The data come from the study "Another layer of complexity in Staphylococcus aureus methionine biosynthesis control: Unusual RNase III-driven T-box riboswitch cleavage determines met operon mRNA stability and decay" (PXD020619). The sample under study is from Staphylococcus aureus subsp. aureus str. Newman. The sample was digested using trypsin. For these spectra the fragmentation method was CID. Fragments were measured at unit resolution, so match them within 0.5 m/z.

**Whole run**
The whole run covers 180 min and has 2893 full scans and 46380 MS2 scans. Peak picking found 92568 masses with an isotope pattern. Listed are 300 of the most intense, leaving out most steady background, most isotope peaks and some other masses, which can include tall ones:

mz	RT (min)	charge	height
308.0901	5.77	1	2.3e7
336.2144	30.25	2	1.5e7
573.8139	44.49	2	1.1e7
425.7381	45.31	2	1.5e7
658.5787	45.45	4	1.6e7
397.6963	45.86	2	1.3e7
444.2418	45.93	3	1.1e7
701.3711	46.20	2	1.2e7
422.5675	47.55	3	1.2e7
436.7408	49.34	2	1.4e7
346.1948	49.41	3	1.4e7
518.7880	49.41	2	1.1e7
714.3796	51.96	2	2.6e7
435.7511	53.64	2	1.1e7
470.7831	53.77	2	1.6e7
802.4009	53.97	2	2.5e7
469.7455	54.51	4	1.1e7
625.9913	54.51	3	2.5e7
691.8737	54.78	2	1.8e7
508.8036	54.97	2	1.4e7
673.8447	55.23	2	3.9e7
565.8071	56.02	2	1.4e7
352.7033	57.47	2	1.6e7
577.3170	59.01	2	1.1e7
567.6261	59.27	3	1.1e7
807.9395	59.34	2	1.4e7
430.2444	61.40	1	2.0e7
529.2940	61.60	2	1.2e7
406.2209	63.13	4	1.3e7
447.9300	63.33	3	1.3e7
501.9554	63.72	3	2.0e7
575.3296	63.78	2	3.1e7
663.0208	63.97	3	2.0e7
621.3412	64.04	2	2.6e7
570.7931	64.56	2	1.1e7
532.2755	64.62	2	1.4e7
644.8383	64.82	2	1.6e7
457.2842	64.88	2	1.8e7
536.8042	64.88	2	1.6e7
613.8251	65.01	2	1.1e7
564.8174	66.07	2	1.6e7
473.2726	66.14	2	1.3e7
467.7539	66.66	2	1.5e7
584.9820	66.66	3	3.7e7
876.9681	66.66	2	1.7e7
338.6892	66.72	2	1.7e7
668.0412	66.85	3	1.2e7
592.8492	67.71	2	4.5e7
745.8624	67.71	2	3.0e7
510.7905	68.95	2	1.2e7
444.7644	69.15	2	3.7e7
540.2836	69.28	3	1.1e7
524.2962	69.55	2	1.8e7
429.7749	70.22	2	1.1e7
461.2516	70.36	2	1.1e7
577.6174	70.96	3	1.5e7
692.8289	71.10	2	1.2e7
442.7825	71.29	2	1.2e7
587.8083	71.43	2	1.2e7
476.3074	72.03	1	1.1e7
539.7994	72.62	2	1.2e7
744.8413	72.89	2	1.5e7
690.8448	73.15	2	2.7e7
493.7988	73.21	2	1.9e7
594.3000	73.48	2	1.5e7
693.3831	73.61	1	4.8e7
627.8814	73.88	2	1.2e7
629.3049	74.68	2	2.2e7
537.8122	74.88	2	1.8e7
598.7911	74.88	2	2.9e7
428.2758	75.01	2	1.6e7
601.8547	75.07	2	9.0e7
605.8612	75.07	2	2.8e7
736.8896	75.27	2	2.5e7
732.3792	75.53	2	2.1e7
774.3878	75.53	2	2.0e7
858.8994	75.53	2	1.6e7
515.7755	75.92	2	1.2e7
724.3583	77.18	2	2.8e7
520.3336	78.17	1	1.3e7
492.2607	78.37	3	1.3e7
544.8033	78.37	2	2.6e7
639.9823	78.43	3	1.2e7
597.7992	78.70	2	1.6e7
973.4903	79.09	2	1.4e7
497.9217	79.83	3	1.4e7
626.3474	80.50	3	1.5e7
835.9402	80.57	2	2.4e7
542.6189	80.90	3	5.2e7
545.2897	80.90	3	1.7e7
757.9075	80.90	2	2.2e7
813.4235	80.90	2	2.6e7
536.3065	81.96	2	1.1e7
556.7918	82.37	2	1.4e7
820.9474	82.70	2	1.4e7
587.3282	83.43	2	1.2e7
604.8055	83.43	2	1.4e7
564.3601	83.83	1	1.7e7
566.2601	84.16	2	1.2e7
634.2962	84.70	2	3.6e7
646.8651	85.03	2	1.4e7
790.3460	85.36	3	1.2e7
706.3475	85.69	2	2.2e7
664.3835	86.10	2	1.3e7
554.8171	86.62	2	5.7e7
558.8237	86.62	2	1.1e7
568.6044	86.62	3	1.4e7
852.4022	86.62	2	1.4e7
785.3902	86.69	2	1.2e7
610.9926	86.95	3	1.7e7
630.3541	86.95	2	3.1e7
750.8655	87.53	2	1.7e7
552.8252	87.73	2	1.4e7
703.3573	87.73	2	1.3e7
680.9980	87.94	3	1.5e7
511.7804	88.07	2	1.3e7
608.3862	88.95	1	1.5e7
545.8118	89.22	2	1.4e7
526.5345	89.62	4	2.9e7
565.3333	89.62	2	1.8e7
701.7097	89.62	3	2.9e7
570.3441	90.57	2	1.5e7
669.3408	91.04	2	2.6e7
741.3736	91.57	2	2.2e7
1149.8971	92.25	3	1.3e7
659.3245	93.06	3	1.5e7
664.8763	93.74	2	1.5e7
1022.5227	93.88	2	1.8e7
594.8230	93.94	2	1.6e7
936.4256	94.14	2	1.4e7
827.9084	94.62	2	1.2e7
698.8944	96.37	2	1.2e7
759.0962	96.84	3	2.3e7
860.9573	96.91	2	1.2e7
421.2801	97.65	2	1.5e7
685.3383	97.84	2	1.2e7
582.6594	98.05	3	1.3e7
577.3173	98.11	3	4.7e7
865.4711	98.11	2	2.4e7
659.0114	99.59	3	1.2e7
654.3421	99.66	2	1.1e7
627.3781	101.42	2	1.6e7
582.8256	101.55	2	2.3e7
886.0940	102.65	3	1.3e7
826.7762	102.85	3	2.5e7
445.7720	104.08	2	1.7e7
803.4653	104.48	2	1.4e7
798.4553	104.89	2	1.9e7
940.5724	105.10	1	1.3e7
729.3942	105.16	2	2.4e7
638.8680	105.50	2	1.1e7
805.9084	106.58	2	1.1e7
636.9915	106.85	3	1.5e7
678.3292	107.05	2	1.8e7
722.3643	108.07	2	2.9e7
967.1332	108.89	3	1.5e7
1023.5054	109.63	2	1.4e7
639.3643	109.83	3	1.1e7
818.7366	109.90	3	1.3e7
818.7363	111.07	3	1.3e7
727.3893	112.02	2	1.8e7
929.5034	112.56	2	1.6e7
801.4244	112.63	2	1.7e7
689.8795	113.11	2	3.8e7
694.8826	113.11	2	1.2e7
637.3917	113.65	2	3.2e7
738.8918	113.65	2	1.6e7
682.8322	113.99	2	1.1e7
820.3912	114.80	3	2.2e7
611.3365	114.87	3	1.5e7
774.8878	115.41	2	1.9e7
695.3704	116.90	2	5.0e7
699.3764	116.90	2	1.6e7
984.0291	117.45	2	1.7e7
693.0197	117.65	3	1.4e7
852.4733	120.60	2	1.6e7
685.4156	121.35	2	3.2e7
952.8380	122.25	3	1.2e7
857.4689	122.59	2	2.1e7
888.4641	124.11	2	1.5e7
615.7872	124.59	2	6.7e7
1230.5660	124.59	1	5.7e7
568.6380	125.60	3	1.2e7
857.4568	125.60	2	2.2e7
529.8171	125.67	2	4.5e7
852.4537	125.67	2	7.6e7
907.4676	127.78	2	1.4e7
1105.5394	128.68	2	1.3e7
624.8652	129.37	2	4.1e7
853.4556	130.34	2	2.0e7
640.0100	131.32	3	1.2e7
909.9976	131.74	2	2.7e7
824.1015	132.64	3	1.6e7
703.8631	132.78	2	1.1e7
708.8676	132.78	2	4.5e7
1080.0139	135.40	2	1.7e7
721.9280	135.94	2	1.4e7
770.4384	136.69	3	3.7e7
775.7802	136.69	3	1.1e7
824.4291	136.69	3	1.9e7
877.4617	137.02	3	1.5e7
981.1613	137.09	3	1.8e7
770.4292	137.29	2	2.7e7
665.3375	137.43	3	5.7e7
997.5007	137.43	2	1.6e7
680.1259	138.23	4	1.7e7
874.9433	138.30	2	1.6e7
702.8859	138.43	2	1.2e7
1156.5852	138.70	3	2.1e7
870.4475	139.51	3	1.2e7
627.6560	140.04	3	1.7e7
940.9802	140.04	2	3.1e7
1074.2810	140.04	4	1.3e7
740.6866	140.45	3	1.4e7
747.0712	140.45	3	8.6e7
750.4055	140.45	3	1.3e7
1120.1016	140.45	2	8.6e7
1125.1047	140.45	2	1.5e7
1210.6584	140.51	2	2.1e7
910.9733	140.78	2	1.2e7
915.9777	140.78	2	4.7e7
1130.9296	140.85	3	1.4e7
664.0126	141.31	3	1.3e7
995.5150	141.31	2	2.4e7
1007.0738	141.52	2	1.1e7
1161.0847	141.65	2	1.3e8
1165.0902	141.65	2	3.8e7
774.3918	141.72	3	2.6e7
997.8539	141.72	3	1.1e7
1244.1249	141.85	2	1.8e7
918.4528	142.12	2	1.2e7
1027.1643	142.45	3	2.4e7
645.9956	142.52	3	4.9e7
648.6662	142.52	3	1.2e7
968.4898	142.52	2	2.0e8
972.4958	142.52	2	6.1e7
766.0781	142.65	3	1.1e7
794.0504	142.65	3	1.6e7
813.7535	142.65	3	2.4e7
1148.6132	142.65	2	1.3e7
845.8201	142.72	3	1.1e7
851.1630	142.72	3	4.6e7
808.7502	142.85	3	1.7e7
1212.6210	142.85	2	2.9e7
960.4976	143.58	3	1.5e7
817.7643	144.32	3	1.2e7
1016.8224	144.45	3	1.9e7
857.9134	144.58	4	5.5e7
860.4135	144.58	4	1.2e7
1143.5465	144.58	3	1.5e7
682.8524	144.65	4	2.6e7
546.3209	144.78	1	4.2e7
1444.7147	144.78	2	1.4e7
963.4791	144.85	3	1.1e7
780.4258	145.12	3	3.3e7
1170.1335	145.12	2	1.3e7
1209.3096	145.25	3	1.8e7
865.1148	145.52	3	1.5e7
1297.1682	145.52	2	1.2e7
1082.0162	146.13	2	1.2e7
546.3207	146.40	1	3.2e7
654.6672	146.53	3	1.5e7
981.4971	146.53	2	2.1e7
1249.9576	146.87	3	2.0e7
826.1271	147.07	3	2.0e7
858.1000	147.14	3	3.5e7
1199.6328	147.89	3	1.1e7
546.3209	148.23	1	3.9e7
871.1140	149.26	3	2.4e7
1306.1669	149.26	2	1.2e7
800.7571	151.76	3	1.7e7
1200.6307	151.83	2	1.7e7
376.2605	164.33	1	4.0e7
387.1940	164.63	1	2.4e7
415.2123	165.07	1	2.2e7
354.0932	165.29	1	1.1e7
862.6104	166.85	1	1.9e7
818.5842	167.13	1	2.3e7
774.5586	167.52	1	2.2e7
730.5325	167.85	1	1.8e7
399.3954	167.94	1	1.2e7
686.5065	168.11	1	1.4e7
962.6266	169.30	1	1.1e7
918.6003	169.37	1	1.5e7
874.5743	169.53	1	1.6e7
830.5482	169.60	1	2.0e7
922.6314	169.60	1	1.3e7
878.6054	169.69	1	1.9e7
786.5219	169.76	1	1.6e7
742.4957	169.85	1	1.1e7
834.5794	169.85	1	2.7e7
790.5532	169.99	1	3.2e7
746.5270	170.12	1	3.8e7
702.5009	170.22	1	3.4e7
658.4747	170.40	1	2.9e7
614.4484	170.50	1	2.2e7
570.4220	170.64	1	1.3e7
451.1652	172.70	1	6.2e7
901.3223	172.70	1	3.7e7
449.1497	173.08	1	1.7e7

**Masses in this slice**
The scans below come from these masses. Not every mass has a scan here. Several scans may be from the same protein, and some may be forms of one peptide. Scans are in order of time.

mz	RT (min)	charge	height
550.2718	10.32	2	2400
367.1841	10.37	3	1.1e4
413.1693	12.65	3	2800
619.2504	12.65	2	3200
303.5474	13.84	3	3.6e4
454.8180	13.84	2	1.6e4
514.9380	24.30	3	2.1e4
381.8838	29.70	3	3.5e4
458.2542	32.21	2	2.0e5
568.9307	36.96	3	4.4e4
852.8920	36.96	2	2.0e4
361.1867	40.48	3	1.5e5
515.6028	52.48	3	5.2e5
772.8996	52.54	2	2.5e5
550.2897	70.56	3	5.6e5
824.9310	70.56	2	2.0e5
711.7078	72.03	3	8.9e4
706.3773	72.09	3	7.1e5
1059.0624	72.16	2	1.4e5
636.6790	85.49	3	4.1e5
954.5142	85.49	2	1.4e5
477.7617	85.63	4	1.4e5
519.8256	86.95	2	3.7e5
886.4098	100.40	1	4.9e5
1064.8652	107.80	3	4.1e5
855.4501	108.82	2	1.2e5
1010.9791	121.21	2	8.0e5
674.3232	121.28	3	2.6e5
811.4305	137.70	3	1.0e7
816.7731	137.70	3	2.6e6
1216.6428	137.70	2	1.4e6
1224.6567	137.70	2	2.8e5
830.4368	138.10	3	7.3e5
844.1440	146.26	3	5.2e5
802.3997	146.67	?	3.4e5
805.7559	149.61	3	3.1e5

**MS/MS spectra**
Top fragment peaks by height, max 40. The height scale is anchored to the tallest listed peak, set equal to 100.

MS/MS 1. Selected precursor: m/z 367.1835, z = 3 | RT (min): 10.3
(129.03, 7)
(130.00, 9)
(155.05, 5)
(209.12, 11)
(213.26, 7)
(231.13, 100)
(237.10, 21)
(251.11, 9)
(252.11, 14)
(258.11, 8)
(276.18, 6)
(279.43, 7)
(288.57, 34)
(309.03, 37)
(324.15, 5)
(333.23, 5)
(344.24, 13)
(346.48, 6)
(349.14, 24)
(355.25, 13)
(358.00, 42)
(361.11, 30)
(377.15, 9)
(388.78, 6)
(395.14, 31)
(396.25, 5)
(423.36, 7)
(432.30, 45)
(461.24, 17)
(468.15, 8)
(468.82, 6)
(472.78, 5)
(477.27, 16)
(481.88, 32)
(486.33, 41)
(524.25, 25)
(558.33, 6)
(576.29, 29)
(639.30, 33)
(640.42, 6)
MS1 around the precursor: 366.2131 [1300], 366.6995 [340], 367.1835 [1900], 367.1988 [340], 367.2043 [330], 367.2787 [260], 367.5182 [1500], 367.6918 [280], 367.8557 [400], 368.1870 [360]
Call: HVSAEDGKEK, almost certain
Protein: Protein translocase subunit SecA 1 (secA1, A6QF62)
Interpreted peaks:
m/z 129.03: y1-18
m/z 209.12: a2
m/z 231.13: y4^2
m/z 237.10: b2
m/z 258.11: y2-18
m/z 276.18: y2
m/z 288.57: y5^2 or y8^3
m/z 324.15: b3
m/z 344.24: y6-18^2
m/z 349.14: b7^2
m/z 361.11: precursor-18^3
m/z 377.15: b4-18
m/z 388.78: y7^2
m/z 395.14: b4
m/z 396.25: b4 iso1
m/z 432.30: y8^2
m/z 461.24: y4
m/z 472.78: y9-18^2
m/z 477.27: b9^2
m/z 481.88: y9^2
m/z 524.25: b5
m/z 558.33: y5-18
m/z 576.29: y5
m/z 639.30: b6
m/z 640.42: b6 iso1

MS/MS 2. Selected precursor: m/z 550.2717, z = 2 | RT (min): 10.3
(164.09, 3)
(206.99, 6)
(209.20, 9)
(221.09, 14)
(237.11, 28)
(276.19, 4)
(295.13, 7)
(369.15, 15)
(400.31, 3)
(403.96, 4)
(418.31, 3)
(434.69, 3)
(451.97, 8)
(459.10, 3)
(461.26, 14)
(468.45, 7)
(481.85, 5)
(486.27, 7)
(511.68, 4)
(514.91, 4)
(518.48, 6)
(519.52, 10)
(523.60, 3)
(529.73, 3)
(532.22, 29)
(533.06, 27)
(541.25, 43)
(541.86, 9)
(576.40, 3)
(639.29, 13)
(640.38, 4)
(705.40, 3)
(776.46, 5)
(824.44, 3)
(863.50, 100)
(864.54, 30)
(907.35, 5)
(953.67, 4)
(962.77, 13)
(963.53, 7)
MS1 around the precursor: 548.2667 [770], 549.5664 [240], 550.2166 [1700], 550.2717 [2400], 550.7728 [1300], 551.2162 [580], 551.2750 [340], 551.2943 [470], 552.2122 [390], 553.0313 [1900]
The same neutral mass as scan 1, in a different charge state and at about the same time. The peaks in common include that scan's b2, b6, y2, y4, y5 and y9^2.
Call: HVSAEDGKEK, almost certain
Protein: Protein translocase subunit SecA 1 (secA1, A6QF62)
Interpreted peaks:
m/z 209.20: a2
m/z 237.11: b2
m/z 276.19: y2
m/z 461.26: y4
m/z 481.85: y9^2
m/z 541.25: precursor-18^2
m/z 576.40: y5
m/z 639.29: b6
m/z 640.38: b6 iso1
m/z 705.40: y6
m/z 776.46: y7
m/z 824.44: b8
m/z 863.50: y8
m/z 864.54: y8 iso1
m/z 953.67: b9
m/z 962.77: y9

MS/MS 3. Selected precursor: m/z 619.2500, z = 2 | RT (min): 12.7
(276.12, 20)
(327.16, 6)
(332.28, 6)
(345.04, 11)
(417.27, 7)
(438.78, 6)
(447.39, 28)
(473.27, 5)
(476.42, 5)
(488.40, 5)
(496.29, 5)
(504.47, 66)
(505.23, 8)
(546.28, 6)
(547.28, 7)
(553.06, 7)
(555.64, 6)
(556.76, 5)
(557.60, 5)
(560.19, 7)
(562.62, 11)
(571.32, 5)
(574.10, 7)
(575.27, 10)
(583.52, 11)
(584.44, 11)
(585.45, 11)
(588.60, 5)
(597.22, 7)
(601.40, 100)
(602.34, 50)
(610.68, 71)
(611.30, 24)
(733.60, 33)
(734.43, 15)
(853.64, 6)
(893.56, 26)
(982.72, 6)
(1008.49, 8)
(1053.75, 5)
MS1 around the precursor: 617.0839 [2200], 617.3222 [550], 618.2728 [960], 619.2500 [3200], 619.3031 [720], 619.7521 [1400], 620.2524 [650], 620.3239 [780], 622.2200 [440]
Call: NDDC(+57.02)PC(+57.02)GSGKK, almost certain
Protein: Protein translocase subunit SecA 1 (secA1, A6QF62)
Interpreted peaks:
m/z 327.16: b3-18
m/z 332.28: y3
m/z 345.04: b3
m/z 447.39: y8^2
m/z 476.42: y5
m/z 488.40: b4-17
m/z 562.62: y10^2
m/z 584.44: b5-18
m/z 610.68: precursor-18^2
m/z 733.60: y7
m/z 734.43: y7 iso1
m/z 893.56: y8
m/z 1008.49: y9

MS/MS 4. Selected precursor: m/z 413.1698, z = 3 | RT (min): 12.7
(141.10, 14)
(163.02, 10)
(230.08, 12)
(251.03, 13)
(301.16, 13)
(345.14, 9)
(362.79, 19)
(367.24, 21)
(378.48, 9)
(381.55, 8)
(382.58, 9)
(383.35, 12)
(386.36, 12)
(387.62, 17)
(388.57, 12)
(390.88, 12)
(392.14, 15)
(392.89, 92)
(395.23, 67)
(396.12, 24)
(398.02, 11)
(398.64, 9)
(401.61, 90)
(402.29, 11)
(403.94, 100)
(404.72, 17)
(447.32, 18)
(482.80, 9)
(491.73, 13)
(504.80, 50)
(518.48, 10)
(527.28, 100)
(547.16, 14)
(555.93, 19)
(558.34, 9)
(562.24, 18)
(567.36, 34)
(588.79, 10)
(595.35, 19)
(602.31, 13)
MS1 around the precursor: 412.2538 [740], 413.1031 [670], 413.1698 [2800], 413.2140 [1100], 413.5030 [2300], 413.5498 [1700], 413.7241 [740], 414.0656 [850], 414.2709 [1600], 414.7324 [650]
Same neutral mass as scan 3, at another charge and at about the same time. Recurring here: that scan's b3, y8^2 and y10^2.
Call: NDDC(+57.02)PC(+57.02)GSGKK, almost certain
Protein: Protein translocase subunit SecA 1 (secA1, A6QF62)
Interpreted peaks:
m/z 230.08: b2
m/z 345.14: b3
m/z 367.24: y7^2
m/z 381.55: b6^2
m/z 447.32: y8^2
m/z 504.80: y9^2
m/z 562.24: y10^2
m/z 602.31: b5

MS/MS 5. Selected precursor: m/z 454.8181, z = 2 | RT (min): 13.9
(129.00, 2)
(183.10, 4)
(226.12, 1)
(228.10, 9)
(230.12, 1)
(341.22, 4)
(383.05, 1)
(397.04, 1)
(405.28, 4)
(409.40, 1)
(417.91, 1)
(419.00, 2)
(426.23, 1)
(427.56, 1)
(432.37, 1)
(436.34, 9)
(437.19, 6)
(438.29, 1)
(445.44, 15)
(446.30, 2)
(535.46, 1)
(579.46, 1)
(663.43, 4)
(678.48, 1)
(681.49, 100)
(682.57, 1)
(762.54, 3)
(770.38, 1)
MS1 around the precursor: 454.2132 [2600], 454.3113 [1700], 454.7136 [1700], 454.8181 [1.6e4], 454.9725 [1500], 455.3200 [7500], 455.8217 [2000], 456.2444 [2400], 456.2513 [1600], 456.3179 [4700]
Call: VKPKPIVK, highly likely
Protein: Protein translocase subunit SecA 1 (secA1, A6QF62)
Interpreted peaks:
m/z 129.00: y1-18
m/z 228.10: b2
m/z 405.28: y7^2
m/z 436.34: b4-17
m/z 445.44: precursor-18^2
m/z 663.43: b6
m/z 681.49: y6
m/z 682.57: y6 iso1
m/z 762.54: b7

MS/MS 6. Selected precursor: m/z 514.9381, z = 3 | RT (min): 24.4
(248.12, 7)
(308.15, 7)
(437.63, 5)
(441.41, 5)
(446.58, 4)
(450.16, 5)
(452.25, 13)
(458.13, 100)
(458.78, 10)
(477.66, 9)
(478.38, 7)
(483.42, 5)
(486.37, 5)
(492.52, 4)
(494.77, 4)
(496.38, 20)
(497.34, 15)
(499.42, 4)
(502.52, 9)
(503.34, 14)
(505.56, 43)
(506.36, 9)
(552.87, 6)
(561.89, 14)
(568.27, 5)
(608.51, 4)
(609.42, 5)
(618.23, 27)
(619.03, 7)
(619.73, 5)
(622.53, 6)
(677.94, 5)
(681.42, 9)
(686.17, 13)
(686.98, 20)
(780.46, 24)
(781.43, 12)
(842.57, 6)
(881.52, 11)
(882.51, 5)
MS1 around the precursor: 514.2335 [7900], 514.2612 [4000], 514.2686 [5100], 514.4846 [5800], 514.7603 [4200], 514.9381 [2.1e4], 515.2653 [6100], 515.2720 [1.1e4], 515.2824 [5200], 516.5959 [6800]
Call: AVHLTEQGADK(+8.01)AER(+10.01), about even
Protein: Protein translocase subunit SecA 1 (secA1, A6QF62), if the peptide is right
Interpreted peaks:
m/z 308.15: b3
m/z 458.13: y12^3
m/z 561.89: y10^2
m/z 618.23: y11^2 or y5-18
m/z 686.98: y12^2

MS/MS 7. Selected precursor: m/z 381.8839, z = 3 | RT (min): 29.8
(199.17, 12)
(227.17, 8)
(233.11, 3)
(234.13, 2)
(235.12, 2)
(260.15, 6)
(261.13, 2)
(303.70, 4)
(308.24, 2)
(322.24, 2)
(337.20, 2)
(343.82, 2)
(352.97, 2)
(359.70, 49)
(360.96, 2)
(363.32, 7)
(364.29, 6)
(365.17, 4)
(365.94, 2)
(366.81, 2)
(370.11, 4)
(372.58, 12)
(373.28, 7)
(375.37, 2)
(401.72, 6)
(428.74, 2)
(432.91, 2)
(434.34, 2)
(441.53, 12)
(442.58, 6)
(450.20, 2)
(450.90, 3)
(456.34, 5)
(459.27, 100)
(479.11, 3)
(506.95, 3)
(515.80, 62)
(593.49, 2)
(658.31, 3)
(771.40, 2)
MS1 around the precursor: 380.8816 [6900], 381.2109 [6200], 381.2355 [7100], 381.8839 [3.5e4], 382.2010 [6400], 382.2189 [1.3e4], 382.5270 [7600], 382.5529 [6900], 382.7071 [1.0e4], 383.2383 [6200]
Call: ILDGNNKEIK, almost certain
Protein: Protein translocase subunit SecA 1 (secA1, A6QF62)
Interpreted peaks:
m/z 199.17: a2
m/z 227.17: b2
m/z 260.15: y2
m/z 373.28: y6^2
m/z 401.72: y7^2
m/z 459.27: y8^2
m/z 515.80: y9^2

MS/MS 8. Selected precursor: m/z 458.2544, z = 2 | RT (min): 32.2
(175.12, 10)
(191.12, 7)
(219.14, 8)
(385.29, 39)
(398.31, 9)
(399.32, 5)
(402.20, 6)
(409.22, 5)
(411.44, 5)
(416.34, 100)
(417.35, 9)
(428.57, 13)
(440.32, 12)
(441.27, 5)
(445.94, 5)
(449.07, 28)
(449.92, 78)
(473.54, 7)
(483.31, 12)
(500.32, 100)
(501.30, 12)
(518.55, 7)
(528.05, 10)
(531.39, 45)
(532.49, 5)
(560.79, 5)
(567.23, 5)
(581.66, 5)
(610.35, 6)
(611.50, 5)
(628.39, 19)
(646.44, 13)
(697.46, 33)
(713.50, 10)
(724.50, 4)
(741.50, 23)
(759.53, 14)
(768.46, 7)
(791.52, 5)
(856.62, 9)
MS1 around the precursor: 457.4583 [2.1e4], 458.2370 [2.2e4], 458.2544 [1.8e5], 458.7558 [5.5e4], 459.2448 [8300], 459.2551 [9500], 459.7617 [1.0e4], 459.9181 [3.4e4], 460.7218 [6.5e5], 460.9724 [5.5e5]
Call: RIDDQLR, almost certain
Protein: Protein translocase subunit SecA 1 (secA1, A6QF62)
Interpreted peaks:
m/z 175.12: y1
m/z 385.29: b3
m/z 398.31: y3-18
m/z 416.34: y3
m/z 417.35: y3 iso1
m/z 483.31: b4-17
m/z 500.32: b4
m/z 501.30: b4 iso1
m/z 531.39: y4
m/z 532.49: y4 iso1
m/z 610.35: b5-18
m/z 628.39: b5
m/z 646.44: y5
m/z 713.50: a6
m/z 724.50: b6-17
m/z 741.50: b6
m/z 759.53: y6

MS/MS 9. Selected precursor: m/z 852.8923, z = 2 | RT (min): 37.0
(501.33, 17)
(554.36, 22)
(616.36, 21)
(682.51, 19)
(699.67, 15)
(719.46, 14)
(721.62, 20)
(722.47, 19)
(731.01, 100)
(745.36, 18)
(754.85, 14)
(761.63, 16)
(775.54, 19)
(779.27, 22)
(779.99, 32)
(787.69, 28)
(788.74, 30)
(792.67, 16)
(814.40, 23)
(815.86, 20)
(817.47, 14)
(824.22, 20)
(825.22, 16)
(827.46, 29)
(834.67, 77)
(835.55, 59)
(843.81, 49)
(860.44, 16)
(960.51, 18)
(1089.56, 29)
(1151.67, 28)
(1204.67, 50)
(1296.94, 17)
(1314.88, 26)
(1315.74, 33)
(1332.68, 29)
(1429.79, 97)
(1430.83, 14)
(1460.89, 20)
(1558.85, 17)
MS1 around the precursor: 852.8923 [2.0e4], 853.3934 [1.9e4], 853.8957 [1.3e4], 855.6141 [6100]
Call: MLKQDEDYKYDEK, almost certain
Protein: Protein translocase subunit SecA 1 (secA1, A6QF62)
Interpreted peaks:
m/z 501.33: b4
m/z 554.36: y4
m/z 616.36: b5
m/z 682.51: y5
m/z 731.01: y11^2
m/z 745.36: b6
m/z 779.99: b12^2
m/z 787.69: y12^2
m/z 827.46: y6-18
m/z 843.81: precursor-18^2
m/z 860.44: b7
m/z 960.51: y7
m/z 1089.56: y8
m/z 1151.67: b9
m/z 1204.67: y9
m/z 1314.88: b10
m/z 1332.68: y10
m/z 1429.79: b11
m/z 1430.83: b11 iso1
m/z 1460.89: y11
m/z 1558.85: b12

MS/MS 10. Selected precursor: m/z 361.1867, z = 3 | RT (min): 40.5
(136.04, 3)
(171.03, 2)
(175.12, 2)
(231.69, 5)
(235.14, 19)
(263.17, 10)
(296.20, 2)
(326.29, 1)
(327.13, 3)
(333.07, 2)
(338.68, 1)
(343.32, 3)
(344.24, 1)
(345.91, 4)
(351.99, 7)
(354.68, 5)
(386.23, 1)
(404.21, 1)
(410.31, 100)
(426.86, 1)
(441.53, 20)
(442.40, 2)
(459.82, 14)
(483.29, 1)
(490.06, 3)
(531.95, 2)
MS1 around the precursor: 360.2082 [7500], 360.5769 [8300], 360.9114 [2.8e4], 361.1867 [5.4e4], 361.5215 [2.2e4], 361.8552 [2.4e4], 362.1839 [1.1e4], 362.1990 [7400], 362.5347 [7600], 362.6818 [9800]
Call: YVTLDVEDK, more likely than not
Protein: Replication protein (LB359_20425, A0AAW4YDU4), if the peptide is right
Interpreted peaks:
m/z 235.14: a2
m/z 263.17: b2
m/z 410.31: y7^2
m/z 459.82: y8^2
m/z 490.06: y4

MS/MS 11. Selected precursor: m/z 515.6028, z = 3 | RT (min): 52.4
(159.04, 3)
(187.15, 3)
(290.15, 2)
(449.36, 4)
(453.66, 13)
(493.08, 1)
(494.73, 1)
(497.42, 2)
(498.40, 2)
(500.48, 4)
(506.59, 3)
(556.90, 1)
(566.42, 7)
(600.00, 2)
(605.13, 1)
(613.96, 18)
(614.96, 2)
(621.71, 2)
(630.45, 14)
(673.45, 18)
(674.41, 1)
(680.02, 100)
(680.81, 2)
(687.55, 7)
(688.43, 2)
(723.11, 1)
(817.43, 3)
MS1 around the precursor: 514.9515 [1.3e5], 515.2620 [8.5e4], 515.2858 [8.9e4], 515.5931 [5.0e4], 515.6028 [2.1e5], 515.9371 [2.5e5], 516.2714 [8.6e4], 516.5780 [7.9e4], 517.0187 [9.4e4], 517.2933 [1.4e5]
Call: SVVQVEDNIEREK, highly likely
Protein: Protein translocase subunit SecA 1 (secA1, A6QF62)
Interpreted peaks:
m/z 159.04: a2
m/z 187.15: b2
m/z 453.66: y11^3
m/z 566.42: y9^2
m/z 630.45: y10^2
m/z 680.02: y11^2

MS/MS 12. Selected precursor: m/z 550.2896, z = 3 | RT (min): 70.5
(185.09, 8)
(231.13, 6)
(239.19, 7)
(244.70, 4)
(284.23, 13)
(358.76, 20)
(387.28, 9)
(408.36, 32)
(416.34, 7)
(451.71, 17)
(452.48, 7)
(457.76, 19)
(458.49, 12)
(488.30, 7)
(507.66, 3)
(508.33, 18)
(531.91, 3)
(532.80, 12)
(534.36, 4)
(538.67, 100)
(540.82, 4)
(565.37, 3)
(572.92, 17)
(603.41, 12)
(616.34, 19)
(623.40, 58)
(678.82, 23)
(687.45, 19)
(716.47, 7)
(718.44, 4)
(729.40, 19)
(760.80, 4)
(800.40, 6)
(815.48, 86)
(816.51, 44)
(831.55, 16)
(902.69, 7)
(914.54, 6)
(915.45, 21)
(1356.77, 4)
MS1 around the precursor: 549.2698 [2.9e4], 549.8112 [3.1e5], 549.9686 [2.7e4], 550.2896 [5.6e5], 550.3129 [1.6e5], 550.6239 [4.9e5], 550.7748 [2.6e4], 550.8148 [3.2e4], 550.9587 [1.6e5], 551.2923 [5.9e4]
Call: QFQTELADIDNVKK, almost certain
Protein: Protein translocase subunit SecA 1 (secA1, A6QF62)
Interpreted peaks:
m/z 244.70: y4^2
m/z 358.76: y6^2
m/z 387.28: b3-17
m/z 451.71: y8^2
m/z 458.49: b8-18^2
m/z 508.33: y9^2
m/z 572.92: y10^2
m/z 603.41: y5
m/z 616.34: b5-18
m/z 623.40: y11^2
m/z 687.45: y12^2
m/z 716.47: y6
m/z 729.40: b6-18
m/z 760.80: y13^2
m/z 800.40: b7-18
m/z 831.55: y7
m/z 902.69: y8
m/z 915.45: b8-18

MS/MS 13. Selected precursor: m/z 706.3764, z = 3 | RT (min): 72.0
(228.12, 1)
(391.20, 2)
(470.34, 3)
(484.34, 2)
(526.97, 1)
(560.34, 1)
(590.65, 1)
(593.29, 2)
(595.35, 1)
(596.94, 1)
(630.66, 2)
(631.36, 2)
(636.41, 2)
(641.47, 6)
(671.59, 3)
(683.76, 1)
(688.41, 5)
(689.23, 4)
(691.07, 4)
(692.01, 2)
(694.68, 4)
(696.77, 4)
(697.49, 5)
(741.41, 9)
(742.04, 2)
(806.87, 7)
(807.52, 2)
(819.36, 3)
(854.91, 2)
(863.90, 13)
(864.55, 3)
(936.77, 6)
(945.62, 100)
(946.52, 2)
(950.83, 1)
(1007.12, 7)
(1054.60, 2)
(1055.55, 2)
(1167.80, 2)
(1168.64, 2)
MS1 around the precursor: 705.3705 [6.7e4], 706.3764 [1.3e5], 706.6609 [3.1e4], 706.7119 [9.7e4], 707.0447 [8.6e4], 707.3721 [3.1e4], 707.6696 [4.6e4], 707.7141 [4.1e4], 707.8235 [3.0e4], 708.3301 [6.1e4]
Call: NIYNMTVTQIPTNKPVQR, almost certain
Protein: Protein translocase subunit SecA 1 (secA1, A6QF62)
Interpreted peaks:
m/z 470.34: y8^2
m/z 641.47: y11^2
m/z 691.07: y12^2
m/z 741.41: y6
m/z 806.87: y14^2
m/z 819.36: b7-17
m/z 863.90: y15^2
m/z 945.62: y16^2

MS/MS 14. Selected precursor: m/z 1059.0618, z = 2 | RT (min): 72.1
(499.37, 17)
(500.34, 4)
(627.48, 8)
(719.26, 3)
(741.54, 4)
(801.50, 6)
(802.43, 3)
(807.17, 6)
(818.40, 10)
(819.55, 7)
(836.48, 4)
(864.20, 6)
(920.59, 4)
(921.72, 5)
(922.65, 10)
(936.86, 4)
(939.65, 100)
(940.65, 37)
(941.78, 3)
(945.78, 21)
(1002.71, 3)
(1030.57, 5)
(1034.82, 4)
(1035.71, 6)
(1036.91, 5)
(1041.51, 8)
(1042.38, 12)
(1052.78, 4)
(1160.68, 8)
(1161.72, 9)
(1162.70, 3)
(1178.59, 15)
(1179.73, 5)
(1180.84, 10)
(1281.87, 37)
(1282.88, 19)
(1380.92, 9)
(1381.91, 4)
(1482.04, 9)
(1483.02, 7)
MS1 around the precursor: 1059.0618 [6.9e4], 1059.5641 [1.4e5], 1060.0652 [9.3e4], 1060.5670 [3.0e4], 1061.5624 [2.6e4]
Same neutral mass as scan 13, in a different charge state and at about the same time. Shared peaks include that scan's y6, y14^2, y15^2 and y16^2.
Call: NIYNMTVTQIPTNKPVQR, almost certain
Protein: Protein translocase subunit SecA 1 (secA1, A6QF62)
Interpreted peaks:
m/z 499.37: y4
m/z 500.34: y4 iso1
m/z 627.48: y5
m/z 741.54: y6
m/z 807.17: y14^2
m/z 818.40: b7-18
m/z 836.48: b7
m/z 864.20: y15^2
m/z 920.59: b8-17
m/z 921.72: y8-18
m/z 922.65: y8-17
m/z 939.65: y8
m/z 940.65: y8 iso1
m/z 945.78: y16^2
m/z 1034.82: y9-18
m/z 1035.71: y9-17
m/z 1052.78: y9
m/z 1160.68: b10-18
m/z 1161.72: b10-17
m/z 1178.59: b10
m/z 1179.73: b10 iso1
m/z 1180.84: y10
m/z 1281.87: y11
m/z 1282.88: y11 iso1
m/z 1380.92: y12
m/z 1381.91: y12 iso1
m/z 1482.04: y13
m/z 1483.02: y13 iso1

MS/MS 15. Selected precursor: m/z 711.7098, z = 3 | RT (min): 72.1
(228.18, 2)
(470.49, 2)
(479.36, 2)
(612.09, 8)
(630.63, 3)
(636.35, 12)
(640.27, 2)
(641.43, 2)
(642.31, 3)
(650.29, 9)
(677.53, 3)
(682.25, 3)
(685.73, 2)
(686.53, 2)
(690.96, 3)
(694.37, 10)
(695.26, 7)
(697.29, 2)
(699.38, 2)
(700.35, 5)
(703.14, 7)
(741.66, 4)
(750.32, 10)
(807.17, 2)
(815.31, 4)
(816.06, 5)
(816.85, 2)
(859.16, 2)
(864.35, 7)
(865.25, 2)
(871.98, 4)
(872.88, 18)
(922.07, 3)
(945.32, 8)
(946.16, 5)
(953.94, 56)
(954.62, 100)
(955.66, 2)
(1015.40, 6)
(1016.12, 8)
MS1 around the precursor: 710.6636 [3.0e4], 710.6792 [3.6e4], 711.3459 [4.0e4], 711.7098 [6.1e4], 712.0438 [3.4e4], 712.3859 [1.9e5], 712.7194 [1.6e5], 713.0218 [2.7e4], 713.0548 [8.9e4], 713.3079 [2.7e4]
Relative to scan 13, this peptide measures about 16.00 Da heavier. Shared peaks include that scan's y8^2, y11^2 and y12^2. Shifted by that mass, divided by the ion's charge: scan 13's y15^2 to 871.98, y16^2 to 953.94.
Call: NIYNM(+15.99)TVTQIPTNKPVQR, highly likely
Protein: Protein translocase subunit SecA 1 (secA1, A6QF62)
Interpreted peaks:
m/z 228.18: b2
m/z 470.49: y8^2
m/z 636.35: y16^3
m/z 641.43: y11^2
m/z 690.96: y12^2
m/z 871.98: y15^2
m/z 945.32: y16-17^2
m/z 953.94: y16^2

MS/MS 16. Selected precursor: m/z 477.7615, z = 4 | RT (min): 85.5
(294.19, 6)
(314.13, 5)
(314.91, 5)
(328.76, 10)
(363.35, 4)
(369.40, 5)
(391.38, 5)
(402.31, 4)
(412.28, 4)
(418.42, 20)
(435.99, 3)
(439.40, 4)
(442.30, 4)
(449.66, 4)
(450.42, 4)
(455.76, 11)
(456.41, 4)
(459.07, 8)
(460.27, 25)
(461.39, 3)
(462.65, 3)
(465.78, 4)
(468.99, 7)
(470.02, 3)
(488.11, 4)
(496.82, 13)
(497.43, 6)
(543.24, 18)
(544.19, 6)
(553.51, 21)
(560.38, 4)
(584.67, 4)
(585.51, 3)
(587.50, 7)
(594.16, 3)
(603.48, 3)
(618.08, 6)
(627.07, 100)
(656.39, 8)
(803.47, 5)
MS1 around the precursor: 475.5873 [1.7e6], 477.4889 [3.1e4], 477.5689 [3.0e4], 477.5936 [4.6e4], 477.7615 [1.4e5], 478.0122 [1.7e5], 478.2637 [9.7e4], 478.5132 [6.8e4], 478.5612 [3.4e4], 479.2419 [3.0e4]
Call: DDAQIIFIDTPGIHKPK, highly likely
Protein: GTPase Era (era, A6QHB0)
Interpreted peaks:
m/z 328.76: b6^2
m/z 418.42: y11^3
m/z 439.40: y8^2
m/z 496.82: y9^2
m/z 543.24: b5
m/z 544.19: b5 iso1
m/z 553.51: y10^2
m/z 627.07: y11^2
m/z 656.39: b6
m/z 803.47: b7

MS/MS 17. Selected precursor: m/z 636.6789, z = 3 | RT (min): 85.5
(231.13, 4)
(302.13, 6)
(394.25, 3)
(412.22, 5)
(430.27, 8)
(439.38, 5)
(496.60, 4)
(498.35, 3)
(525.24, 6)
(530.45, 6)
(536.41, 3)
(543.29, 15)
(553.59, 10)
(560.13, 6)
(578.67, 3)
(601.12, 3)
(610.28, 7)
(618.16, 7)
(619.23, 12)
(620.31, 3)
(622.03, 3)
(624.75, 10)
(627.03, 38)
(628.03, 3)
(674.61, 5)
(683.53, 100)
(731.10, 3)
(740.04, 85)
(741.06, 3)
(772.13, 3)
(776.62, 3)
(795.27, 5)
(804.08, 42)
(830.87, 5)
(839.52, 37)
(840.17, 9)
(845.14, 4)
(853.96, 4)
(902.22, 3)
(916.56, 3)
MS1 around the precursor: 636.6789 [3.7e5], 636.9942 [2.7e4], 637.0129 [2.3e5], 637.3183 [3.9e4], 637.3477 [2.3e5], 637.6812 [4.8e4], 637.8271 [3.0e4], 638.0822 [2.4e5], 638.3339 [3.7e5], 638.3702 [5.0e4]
Same neutral mass as scan 16, at another charge and at about the same time. The peaks in common include scan 16's b5, y8^2, y10^2 and y11^2.
Call: DDAQIIFIDTPGIHKPK, almost certain
Protein: GTPase Era (era, A6QHB0)
Interpreted peaks:
m/z 231.13: b2
m/z 302.13: b3
m/z 412.22: b4-18
m/z 430.27: b4
m/z 439.38: y8^2
m/z 525.24: b5-18
m/z 543.29: b5
m/z 553.59: y10^2
m/z 627.03: y11^2
m/z 683.53: y12^2
m/z 740.04: y13^2
m/z 776.62: y7
m/z 804.08: y14^2
m/z 839.52: y15^2
m/z 916.56: b8

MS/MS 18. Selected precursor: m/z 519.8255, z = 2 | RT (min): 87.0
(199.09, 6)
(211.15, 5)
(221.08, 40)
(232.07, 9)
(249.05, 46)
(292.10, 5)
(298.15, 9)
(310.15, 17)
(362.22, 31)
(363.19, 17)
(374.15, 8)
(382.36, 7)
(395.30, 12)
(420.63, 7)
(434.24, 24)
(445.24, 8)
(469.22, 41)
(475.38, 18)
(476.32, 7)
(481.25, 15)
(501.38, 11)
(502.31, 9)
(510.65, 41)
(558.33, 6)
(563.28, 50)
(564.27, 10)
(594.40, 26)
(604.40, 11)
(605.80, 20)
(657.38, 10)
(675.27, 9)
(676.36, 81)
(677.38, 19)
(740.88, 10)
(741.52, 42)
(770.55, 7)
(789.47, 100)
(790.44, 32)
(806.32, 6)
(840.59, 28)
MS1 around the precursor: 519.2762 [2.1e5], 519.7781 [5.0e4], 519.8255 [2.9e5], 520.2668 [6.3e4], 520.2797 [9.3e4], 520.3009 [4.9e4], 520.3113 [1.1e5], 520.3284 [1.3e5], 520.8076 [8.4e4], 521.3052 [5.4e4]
Call: TPVFLVLNK(+8.01), almost certain
Protein: GTPase Era (era, A6QHB0)
Interpreted peaks:
m/z 199.09: b2
m/z 298.15: b3
m/z 382.36: y3
m/z 420.63: y7^2
m/z 445.24: b4
m/z 469.22: y8^2
m/z 481.25: y4
m/z 510.65: precursor-18^2
m/z 558.33: b5
m/z 594.40: y5
m/z 657.38: b6
m/z 741.52: y6
m/z 770.55: b7
m/z 840.59: y7

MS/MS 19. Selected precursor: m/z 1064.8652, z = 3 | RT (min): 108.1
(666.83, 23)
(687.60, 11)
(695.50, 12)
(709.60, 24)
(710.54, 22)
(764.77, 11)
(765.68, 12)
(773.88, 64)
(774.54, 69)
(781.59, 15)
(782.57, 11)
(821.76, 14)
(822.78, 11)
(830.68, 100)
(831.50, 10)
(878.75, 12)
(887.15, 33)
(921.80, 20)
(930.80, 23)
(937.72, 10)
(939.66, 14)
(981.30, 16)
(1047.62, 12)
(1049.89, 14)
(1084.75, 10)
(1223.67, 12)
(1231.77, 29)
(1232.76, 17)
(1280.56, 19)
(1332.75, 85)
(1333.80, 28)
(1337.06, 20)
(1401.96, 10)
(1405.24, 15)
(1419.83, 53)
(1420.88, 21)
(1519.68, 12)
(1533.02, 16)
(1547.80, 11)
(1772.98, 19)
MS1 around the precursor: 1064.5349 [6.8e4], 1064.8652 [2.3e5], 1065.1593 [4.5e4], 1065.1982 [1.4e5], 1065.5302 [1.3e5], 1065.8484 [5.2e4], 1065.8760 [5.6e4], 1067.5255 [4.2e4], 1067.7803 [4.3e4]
Call: unidentified

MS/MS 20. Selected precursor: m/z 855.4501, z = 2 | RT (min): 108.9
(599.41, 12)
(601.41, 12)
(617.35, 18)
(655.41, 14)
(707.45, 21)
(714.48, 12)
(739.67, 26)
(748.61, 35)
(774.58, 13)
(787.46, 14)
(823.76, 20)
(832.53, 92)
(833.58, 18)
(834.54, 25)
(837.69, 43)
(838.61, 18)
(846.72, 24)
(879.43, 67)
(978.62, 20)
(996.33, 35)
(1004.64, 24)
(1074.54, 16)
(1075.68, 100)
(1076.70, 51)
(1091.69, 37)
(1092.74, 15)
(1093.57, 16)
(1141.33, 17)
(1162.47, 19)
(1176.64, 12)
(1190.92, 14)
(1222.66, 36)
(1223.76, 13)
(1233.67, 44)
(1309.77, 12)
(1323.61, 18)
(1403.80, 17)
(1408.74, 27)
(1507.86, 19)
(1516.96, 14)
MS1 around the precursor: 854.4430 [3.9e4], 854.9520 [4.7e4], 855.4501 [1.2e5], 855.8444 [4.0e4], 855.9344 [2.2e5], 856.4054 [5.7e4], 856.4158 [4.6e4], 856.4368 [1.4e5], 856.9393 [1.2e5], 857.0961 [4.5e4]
Call: TLTATM(+15.99)PTYLNALAGR, almost certain
Protein: Protein translocase subunit SecA 1 (secA1, A6QF62)
Interpreted peaks:
m/z 601.41: y6
m/z 617.35: b6-18
m/z 714.48: y7 or b7-18
m/z 748.61: y14^2
m/z 846.72: precursor-18^2
m/z 978.62: y9
m/z 996.33: b9
m/z 1075.68: y10
m/z 1076.70: y10 iso1
m/z 1091.69: b10-18
m/z 1092.74: b10-18 iso1
m/z 1222.66: y11
m/z 1323.61: y12
m/z 1507.86: a15

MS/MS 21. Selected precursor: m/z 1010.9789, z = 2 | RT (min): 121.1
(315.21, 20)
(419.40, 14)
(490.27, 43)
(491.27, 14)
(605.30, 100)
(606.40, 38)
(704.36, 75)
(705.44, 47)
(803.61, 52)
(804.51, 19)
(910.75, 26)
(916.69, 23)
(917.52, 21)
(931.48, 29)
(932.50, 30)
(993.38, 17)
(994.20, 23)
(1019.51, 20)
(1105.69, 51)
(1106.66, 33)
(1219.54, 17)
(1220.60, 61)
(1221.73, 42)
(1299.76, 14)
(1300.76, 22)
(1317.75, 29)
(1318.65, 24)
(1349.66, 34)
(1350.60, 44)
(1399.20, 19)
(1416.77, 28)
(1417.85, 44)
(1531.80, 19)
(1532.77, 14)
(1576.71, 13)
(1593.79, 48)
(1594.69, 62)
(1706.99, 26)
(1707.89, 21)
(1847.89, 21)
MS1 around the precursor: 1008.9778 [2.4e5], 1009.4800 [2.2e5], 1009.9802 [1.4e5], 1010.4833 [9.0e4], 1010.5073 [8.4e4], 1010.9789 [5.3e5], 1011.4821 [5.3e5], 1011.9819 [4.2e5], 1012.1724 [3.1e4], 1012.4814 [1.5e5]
Call: NSIIDEEDSSQVVDAMLR, almost certain
Protein: Protein translocase subunit SecA 1 (secA1, A6QF62)
Interpreted peaks:
m/z 315.21: b3
m/z 419.40: y3
m/z 490.27: y4
m/z 491.27: y4 iso1
m/z 605.30: y5
m/z 606.40: y5 iso1
m/z 704.36: y6
m/z 803.61: y7
m/z 804.51: y7 iso1
m/z 910.75: y16^2
m/z 916.69: b8
m/z 931.48: y8
m/z 1105.69: y10
m/z 1106.66: y10 iso1
m/z 1220.60: y11
m/z 1221.73: y11 iso1
m/z 1299.76: b12-18
m/z 1300.76: b12-17
m/z 1317.75: b12
m/z 1318.65: b12 iso1
m/z 1349.66: y12
m/z 1416.77: b13
m/z 1531.80: b14
m/z 1532.77: b14 iso1
m/z 1576.71: y14-17
m/z 1593.79: y14
m/z 1706.99: y15
m/z 1707.89: y15 iso1

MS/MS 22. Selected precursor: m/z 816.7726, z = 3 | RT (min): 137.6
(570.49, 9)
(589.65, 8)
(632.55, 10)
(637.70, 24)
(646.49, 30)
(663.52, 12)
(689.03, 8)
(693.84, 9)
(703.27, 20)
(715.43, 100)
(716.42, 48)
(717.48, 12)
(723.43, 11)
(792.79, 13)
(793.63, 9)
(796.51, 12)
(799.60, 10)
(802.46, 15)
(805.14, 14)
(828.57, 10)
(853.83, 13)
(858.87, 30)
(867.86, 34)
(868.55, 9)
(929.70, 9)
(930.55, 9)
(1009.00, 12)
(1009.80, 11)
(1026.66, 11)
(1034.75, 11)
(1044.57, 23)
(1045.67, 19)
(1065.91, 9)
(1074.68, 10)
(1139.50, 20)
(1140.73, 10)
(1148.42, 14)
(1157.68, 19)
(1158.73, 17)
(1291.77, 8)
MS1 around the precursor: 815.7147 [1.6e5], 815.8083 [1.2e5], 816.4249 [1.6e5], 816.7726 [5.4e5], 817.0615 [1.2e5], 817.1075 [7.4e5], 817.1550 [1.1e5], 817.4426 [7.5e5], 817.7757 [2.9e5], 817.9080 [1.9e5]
Call: AK(+8.01)QDVIELEGTVLDTLPNAMFK(+8.01), highly likely
Protein: Translation initiation factor IF-1 (infA, A6QJ70)
Interpreted peaks:
m/z 646.49: b12^2 or b6-17
m/z 663.52: b6
m/z 703.27: b13^2
m/z 715.43: y6
m/z 716.42: y6 iso1
m/z 828.57: y7
m/z 867.86: b16^2
m/z 929.70: y8
m/z 1034.75: b9
m/z 1044.57: y9
m/z 1045.67: y9 iso1
m/z 1157.68: y10
m/z 1158.73: y10 iso1
m/z 1291.77: b12

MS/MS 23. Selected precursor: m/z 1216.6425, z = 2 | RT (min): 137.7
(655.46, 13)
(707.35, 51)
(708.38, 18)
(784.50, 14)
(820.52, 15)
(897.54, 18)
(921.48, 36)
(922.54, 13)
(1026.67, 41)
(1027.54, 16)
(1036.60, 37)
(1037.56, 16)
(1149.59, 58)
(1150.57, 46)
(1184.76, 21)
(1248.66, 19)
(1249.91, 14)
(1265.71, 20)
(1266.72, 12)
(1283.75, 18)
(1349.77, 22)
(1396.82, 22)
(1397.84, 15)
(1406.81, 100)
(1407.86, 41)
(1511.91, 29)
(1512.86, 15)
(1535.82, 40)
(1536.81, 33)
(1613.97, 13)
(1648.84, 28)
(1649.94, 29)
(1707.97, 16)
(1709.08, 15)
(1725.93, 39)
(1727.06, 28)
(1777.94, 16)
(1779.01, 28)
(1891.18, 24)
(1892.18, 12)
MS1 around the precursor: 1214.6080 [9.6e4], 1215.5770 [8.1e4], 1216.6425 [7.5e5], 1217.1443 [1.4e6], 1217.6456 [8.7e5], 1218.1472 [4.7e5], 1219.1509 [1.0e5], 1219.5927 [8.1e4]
Call: AKQDVIELEGTVLDTLPNAMFK, almost certain
Protein: Translation initiation factor IF-1 (infA, A6QJ70)
Interpreted peaks:
m/z 655.46: b6
m/z 707.35: y6
m/z 708.38: y6 iso1
m/z 784.50: b7
m/z 820.52: y7
m/z 897.54: b8
m/z 921.48: y8
m/z 922.54: y8 iso1
m/z 1026.67: b9
m/z 1027.54: b9 iso1
m/z 1036.60: y9
m/z 1037.56: y9 iso1
m/z 1149.59: y10
m/z 1150.57: y10 iso1
m/z 1184.76: b11
m/z 1248.66: y11
m/z 1265.71: b12-18
m/z 1283.75: b12
m/z 1349.77: y12
m/z 1396.82: b13
m/z 1397.84: b13 iso1
m/z 1406.81: y13
m/z 1407.86: y13 iso1
m/z 1511.91: b14
m/z 1512.86: b14 iso1
m/z 1535.82: y14
m/z 1536.81: y14 iso1
m/z 1648.84: y15
m/z 1649.94: y15 iso1
m/z 1707.97: b16-18
m/z 1709.08: b16-18 iso1
m/z 1725.93: b16
m/z 1727.06: b16 iso1
m/z 1777.94: y16
m/z 1891.18: y17
m/z 1892.18: y17 iso1

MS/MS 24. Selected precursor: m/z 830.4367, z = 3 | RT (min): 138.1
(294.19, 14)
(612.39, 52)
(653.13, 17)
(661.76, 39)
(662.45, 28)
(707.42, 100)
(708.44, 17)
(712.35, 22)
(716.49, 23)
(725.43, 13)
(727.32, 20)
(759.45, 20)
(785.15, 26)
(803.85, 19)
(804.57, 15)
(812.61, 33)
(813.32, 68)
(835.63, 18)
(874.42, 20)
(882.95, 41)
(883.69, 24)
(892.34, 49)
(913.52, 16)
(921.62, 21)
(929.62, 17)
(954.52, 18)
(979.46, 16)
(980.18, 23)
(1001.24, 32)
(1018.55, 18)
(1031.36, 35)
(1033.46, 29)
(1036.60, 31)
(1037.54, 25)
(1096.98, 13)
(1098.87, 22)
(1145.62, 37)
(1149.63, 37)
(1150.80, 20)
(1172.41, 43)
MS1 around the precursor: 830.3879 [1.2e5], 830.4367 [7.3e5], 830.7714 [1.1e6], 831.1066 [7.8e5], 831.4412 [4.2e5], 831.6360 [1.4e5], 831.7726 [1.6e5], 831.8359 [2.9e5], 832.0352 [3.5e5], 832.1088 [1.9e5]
Against scan 23, this peptide measures about 57.02 Da heavier. Recurring here: scan 23's y6, y8, y9 and y10. Moved by the same mass: scan 23's b6 to 712.35, b8 to 954.52.
Call: (+57.02)-AKQDVIELEGTVLDTLPNAMFK, about even; or AK(+57.02)QDVIELEGTVLDTLPNAMFK, less likely; or AKQD(+57.02)VIELEGTVLDTLPNAMFK, less likely
Same sequence; the site is what is uncertain.
Protein: Translation initiation factor IF-1 (infA, A6QJ70), if the peptide is right
Interpreted peaks, assuming the first:
m/z 294.19: y2
m/z 612.39: b11-18^2
m/z 707.42: y6
m/z 708.44: y6 iso1
m/z 712.35: b6
m/z 727.32: b13^2
m/z 759.45: y14-18^2
m/z 785.15: b14^2
m/z 835.63: b15^2
m/z 892.34: b16^2
m/z 921.62: y8
m/z 954.52: b8
m/z 1018.55: y9-18
m/z 1033.46: b19^2
m/z 1036.60: y9
m/z 1037.54: y9 iso1
m/z 1098.87: b20^2
m/z 1149.63: y10
m/z 1150.80: y10 iso1
m/z 1172.41: b21^2

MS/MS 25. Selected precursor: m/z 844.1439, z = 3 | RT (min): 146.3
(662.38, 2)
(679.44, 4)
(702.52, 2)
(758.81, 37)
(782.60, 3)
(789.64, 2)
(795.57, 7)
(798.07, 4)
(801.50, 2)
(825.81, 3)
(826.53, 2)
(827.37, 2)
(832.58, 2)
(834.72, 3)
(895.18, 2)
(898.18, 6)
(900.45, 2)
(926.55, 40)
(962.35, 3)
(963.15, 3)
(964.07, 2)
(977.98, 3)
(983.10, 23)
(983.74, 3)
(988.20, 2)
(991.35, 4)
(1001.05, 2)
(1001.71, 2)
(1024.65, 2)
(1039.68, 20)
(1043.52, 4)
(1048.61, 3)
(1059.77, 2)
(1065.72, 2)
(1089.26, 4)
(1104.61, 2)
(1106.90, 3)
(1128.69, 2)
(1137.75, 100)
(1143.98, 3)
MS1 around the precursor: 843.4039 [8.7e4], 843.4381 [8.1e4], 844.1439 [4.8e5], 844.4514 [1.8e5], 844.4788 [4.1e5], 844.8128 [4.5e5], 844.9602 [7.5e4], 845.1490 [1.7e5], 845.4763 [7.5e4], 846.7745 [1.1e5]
Call: AGQPVLLGTVAVETSEYISNLLKK, highly likely
Protein: Protein translocase subunit SecA 1 (secA1, A6QF62)
Interpreted peaks:
m/z 679.44: b7
m/z 702.52: y6
m/z 758.81: y21^3
m/z 798.07: y14^2
m/z 898.18: y16^2
m/z 926.55: y17^2
m/z 983.10: y18^2
m/z 1039.68: y19^2
m/z 1089.26: y20^2
m/z 1137.75: y21^2

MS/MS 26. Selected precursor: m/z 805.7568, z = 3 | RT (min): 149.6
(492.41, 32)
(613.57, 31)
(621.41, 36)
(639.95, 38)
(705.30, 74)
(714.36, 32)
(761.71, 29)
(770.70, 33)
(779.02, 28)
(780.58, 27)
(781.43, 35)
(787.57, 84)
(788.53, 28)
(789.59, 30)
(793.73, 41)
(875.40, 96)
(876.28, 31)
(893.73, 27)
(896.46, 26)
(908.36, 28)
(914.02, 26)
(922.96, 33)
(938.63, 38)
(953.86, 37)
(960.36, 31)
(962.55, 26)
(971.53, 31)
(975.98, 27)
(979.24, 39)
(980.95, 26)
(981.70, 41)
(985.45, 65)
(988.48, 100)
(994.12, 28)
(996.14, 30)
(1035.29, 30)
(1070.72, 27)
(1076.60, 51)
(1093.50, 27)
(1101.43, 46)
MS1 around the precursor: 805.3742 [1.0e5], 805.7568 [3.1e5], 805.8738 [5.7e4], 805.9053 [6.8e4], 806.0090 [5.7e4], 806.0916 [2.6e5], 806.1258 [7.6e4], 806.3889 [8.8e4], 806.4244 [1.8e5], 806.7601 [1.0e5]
Call: VDTIAEGIELATTLIDNGEALEK, about even
Protein: Anthranilate phosphoribosyltransferase (trpD, A6QGS1), if the peptide is right
Interpreted peaks:
m/z 714.36: b14^2
m/z 875.40: y8
m/z 876.28: y8 iso1
m/z 893.73: y17^2
m/z 914.02: b18^2
m/z 988.48: y9
m/z 994.12: y19^2
m/z 1070.72: b21^2
m/z 1101.43: y10 or y21^2

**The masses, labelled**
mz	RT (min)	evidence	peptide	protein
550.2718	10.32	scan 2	HVSAEDGKEK	secA1
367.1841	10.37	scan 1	HVSAEDGKEK	secA1
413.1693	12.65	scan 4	NDDC(+57.02)PC(+57.02)GSGKK	secA1
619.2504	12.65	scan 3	NDDC(+57.02)PC(+57.02)GSGKK	secA1
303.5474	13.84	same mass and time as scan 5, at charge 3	VKPKPIVK	secA1
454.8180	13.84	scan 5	VKPKPIVK	secA1
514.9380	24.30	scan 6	AVHLTEQGADK(+8.01)AER(+10.01) (uncertain)	secA1, if the peptide is right
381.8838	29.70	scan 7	ILDGNNKEIK	secA1
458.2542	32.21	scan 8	RIDDQLR	secA1
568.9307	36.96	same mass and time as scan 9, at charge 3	MLKQDEDYKYDEK	secA1
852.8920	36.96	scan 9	MLKQDEDYKYDEK	secA1
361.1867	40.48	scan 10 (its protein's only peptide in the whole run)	YVTLDVEDK (uncertain)	Replication protein (A0AAW4YDU4), if the peptide is right (rests on one peptide)
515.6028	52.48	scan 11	SVVQVEDNIEREK	secA1
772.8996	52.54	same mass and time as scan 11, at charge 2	SVVQVEDNIEREK	secA1
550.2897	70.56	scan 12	QFQTELADIDNVKK	secA1
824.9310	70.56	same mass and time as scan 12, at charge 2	QFQTELADIDNVKK	secA1
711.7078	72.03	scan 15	NIYNM(+15.99)TVTQIPTNKPVQR	secA1
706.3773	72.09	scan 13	NIYNMTVTQIPTNKPVQR	secA1
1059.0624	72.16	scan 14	NIYNMTVTQIPTNKPVQR	secA1
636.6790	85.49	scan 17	DDAQIIFIDTPGIHKPK	era
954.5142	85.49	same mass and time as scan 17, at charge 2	DDAQIIFIDTPGIHKPK	era
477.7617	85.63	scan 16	DDAQIIFIDTPGIHKPK	era
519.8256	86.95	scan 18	TPVFLVLNK(+8.01)	era
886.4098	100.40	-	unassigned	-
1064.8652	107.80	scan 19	unassigned	-
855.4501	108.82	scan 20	TLTATM(+15.99)PTYLNALAGR	secA1
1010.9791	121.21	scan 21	NSIIDEEDSSQVVDAMLR	secA1
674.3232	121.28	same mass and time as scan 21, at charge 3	NSIIDEEDSSQVVDAMLR	secA1
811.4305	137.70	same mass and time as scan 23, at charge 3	AKQDVIELEGTVLDTLPNAMFK	infA
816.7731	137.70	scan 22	AK(+8.01)QDVIELEGTVLDTLPNAMFK(+8.01)	infA
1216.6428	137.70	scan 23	AKQDVIELEGTVLDTLPNAMFK	infA
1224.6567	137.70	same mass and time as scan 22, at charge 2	AK(+8.01)QDVIELEGTVLDTLPNAMFK(+8.01)	infA
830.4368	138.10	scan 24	(+57.02)-AKQDVIELEGTVLDTLPNAMFK (uncertain)	infA, if the peptide is right
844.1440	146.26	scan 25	AGQPVLLGTVAVETSEYISNLLKK	secA1
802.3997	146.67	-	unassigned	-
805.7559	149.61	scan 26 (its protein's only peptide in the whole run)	VDTIAEGIELATTLIDNGEALEK (uncertain)	trpD, if the peptide is right (rests on one peptide)

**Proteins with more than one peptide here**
- Scans 1, 2, 3, 4, 5, 7, 8, 9, 11, 12, 13, 14, 15, 20, 21 and 25: 12 peptides of Protein translocase subunit SecA 1 (secA1, A6QF62). These scans cover residues 7-16, 46-59, 113-128, 249-261, 389-406, 434-457, 523-529, 621-638, 781-793, 802-819 and 826-836 of its 843 residues. Scan 6 may belong here too.
- Scans 16, 17 and 18: 2 peptides of GTPase Era (era, A6QHB0). These scans cover residues 52-68 and 115-123 of its 299 residues.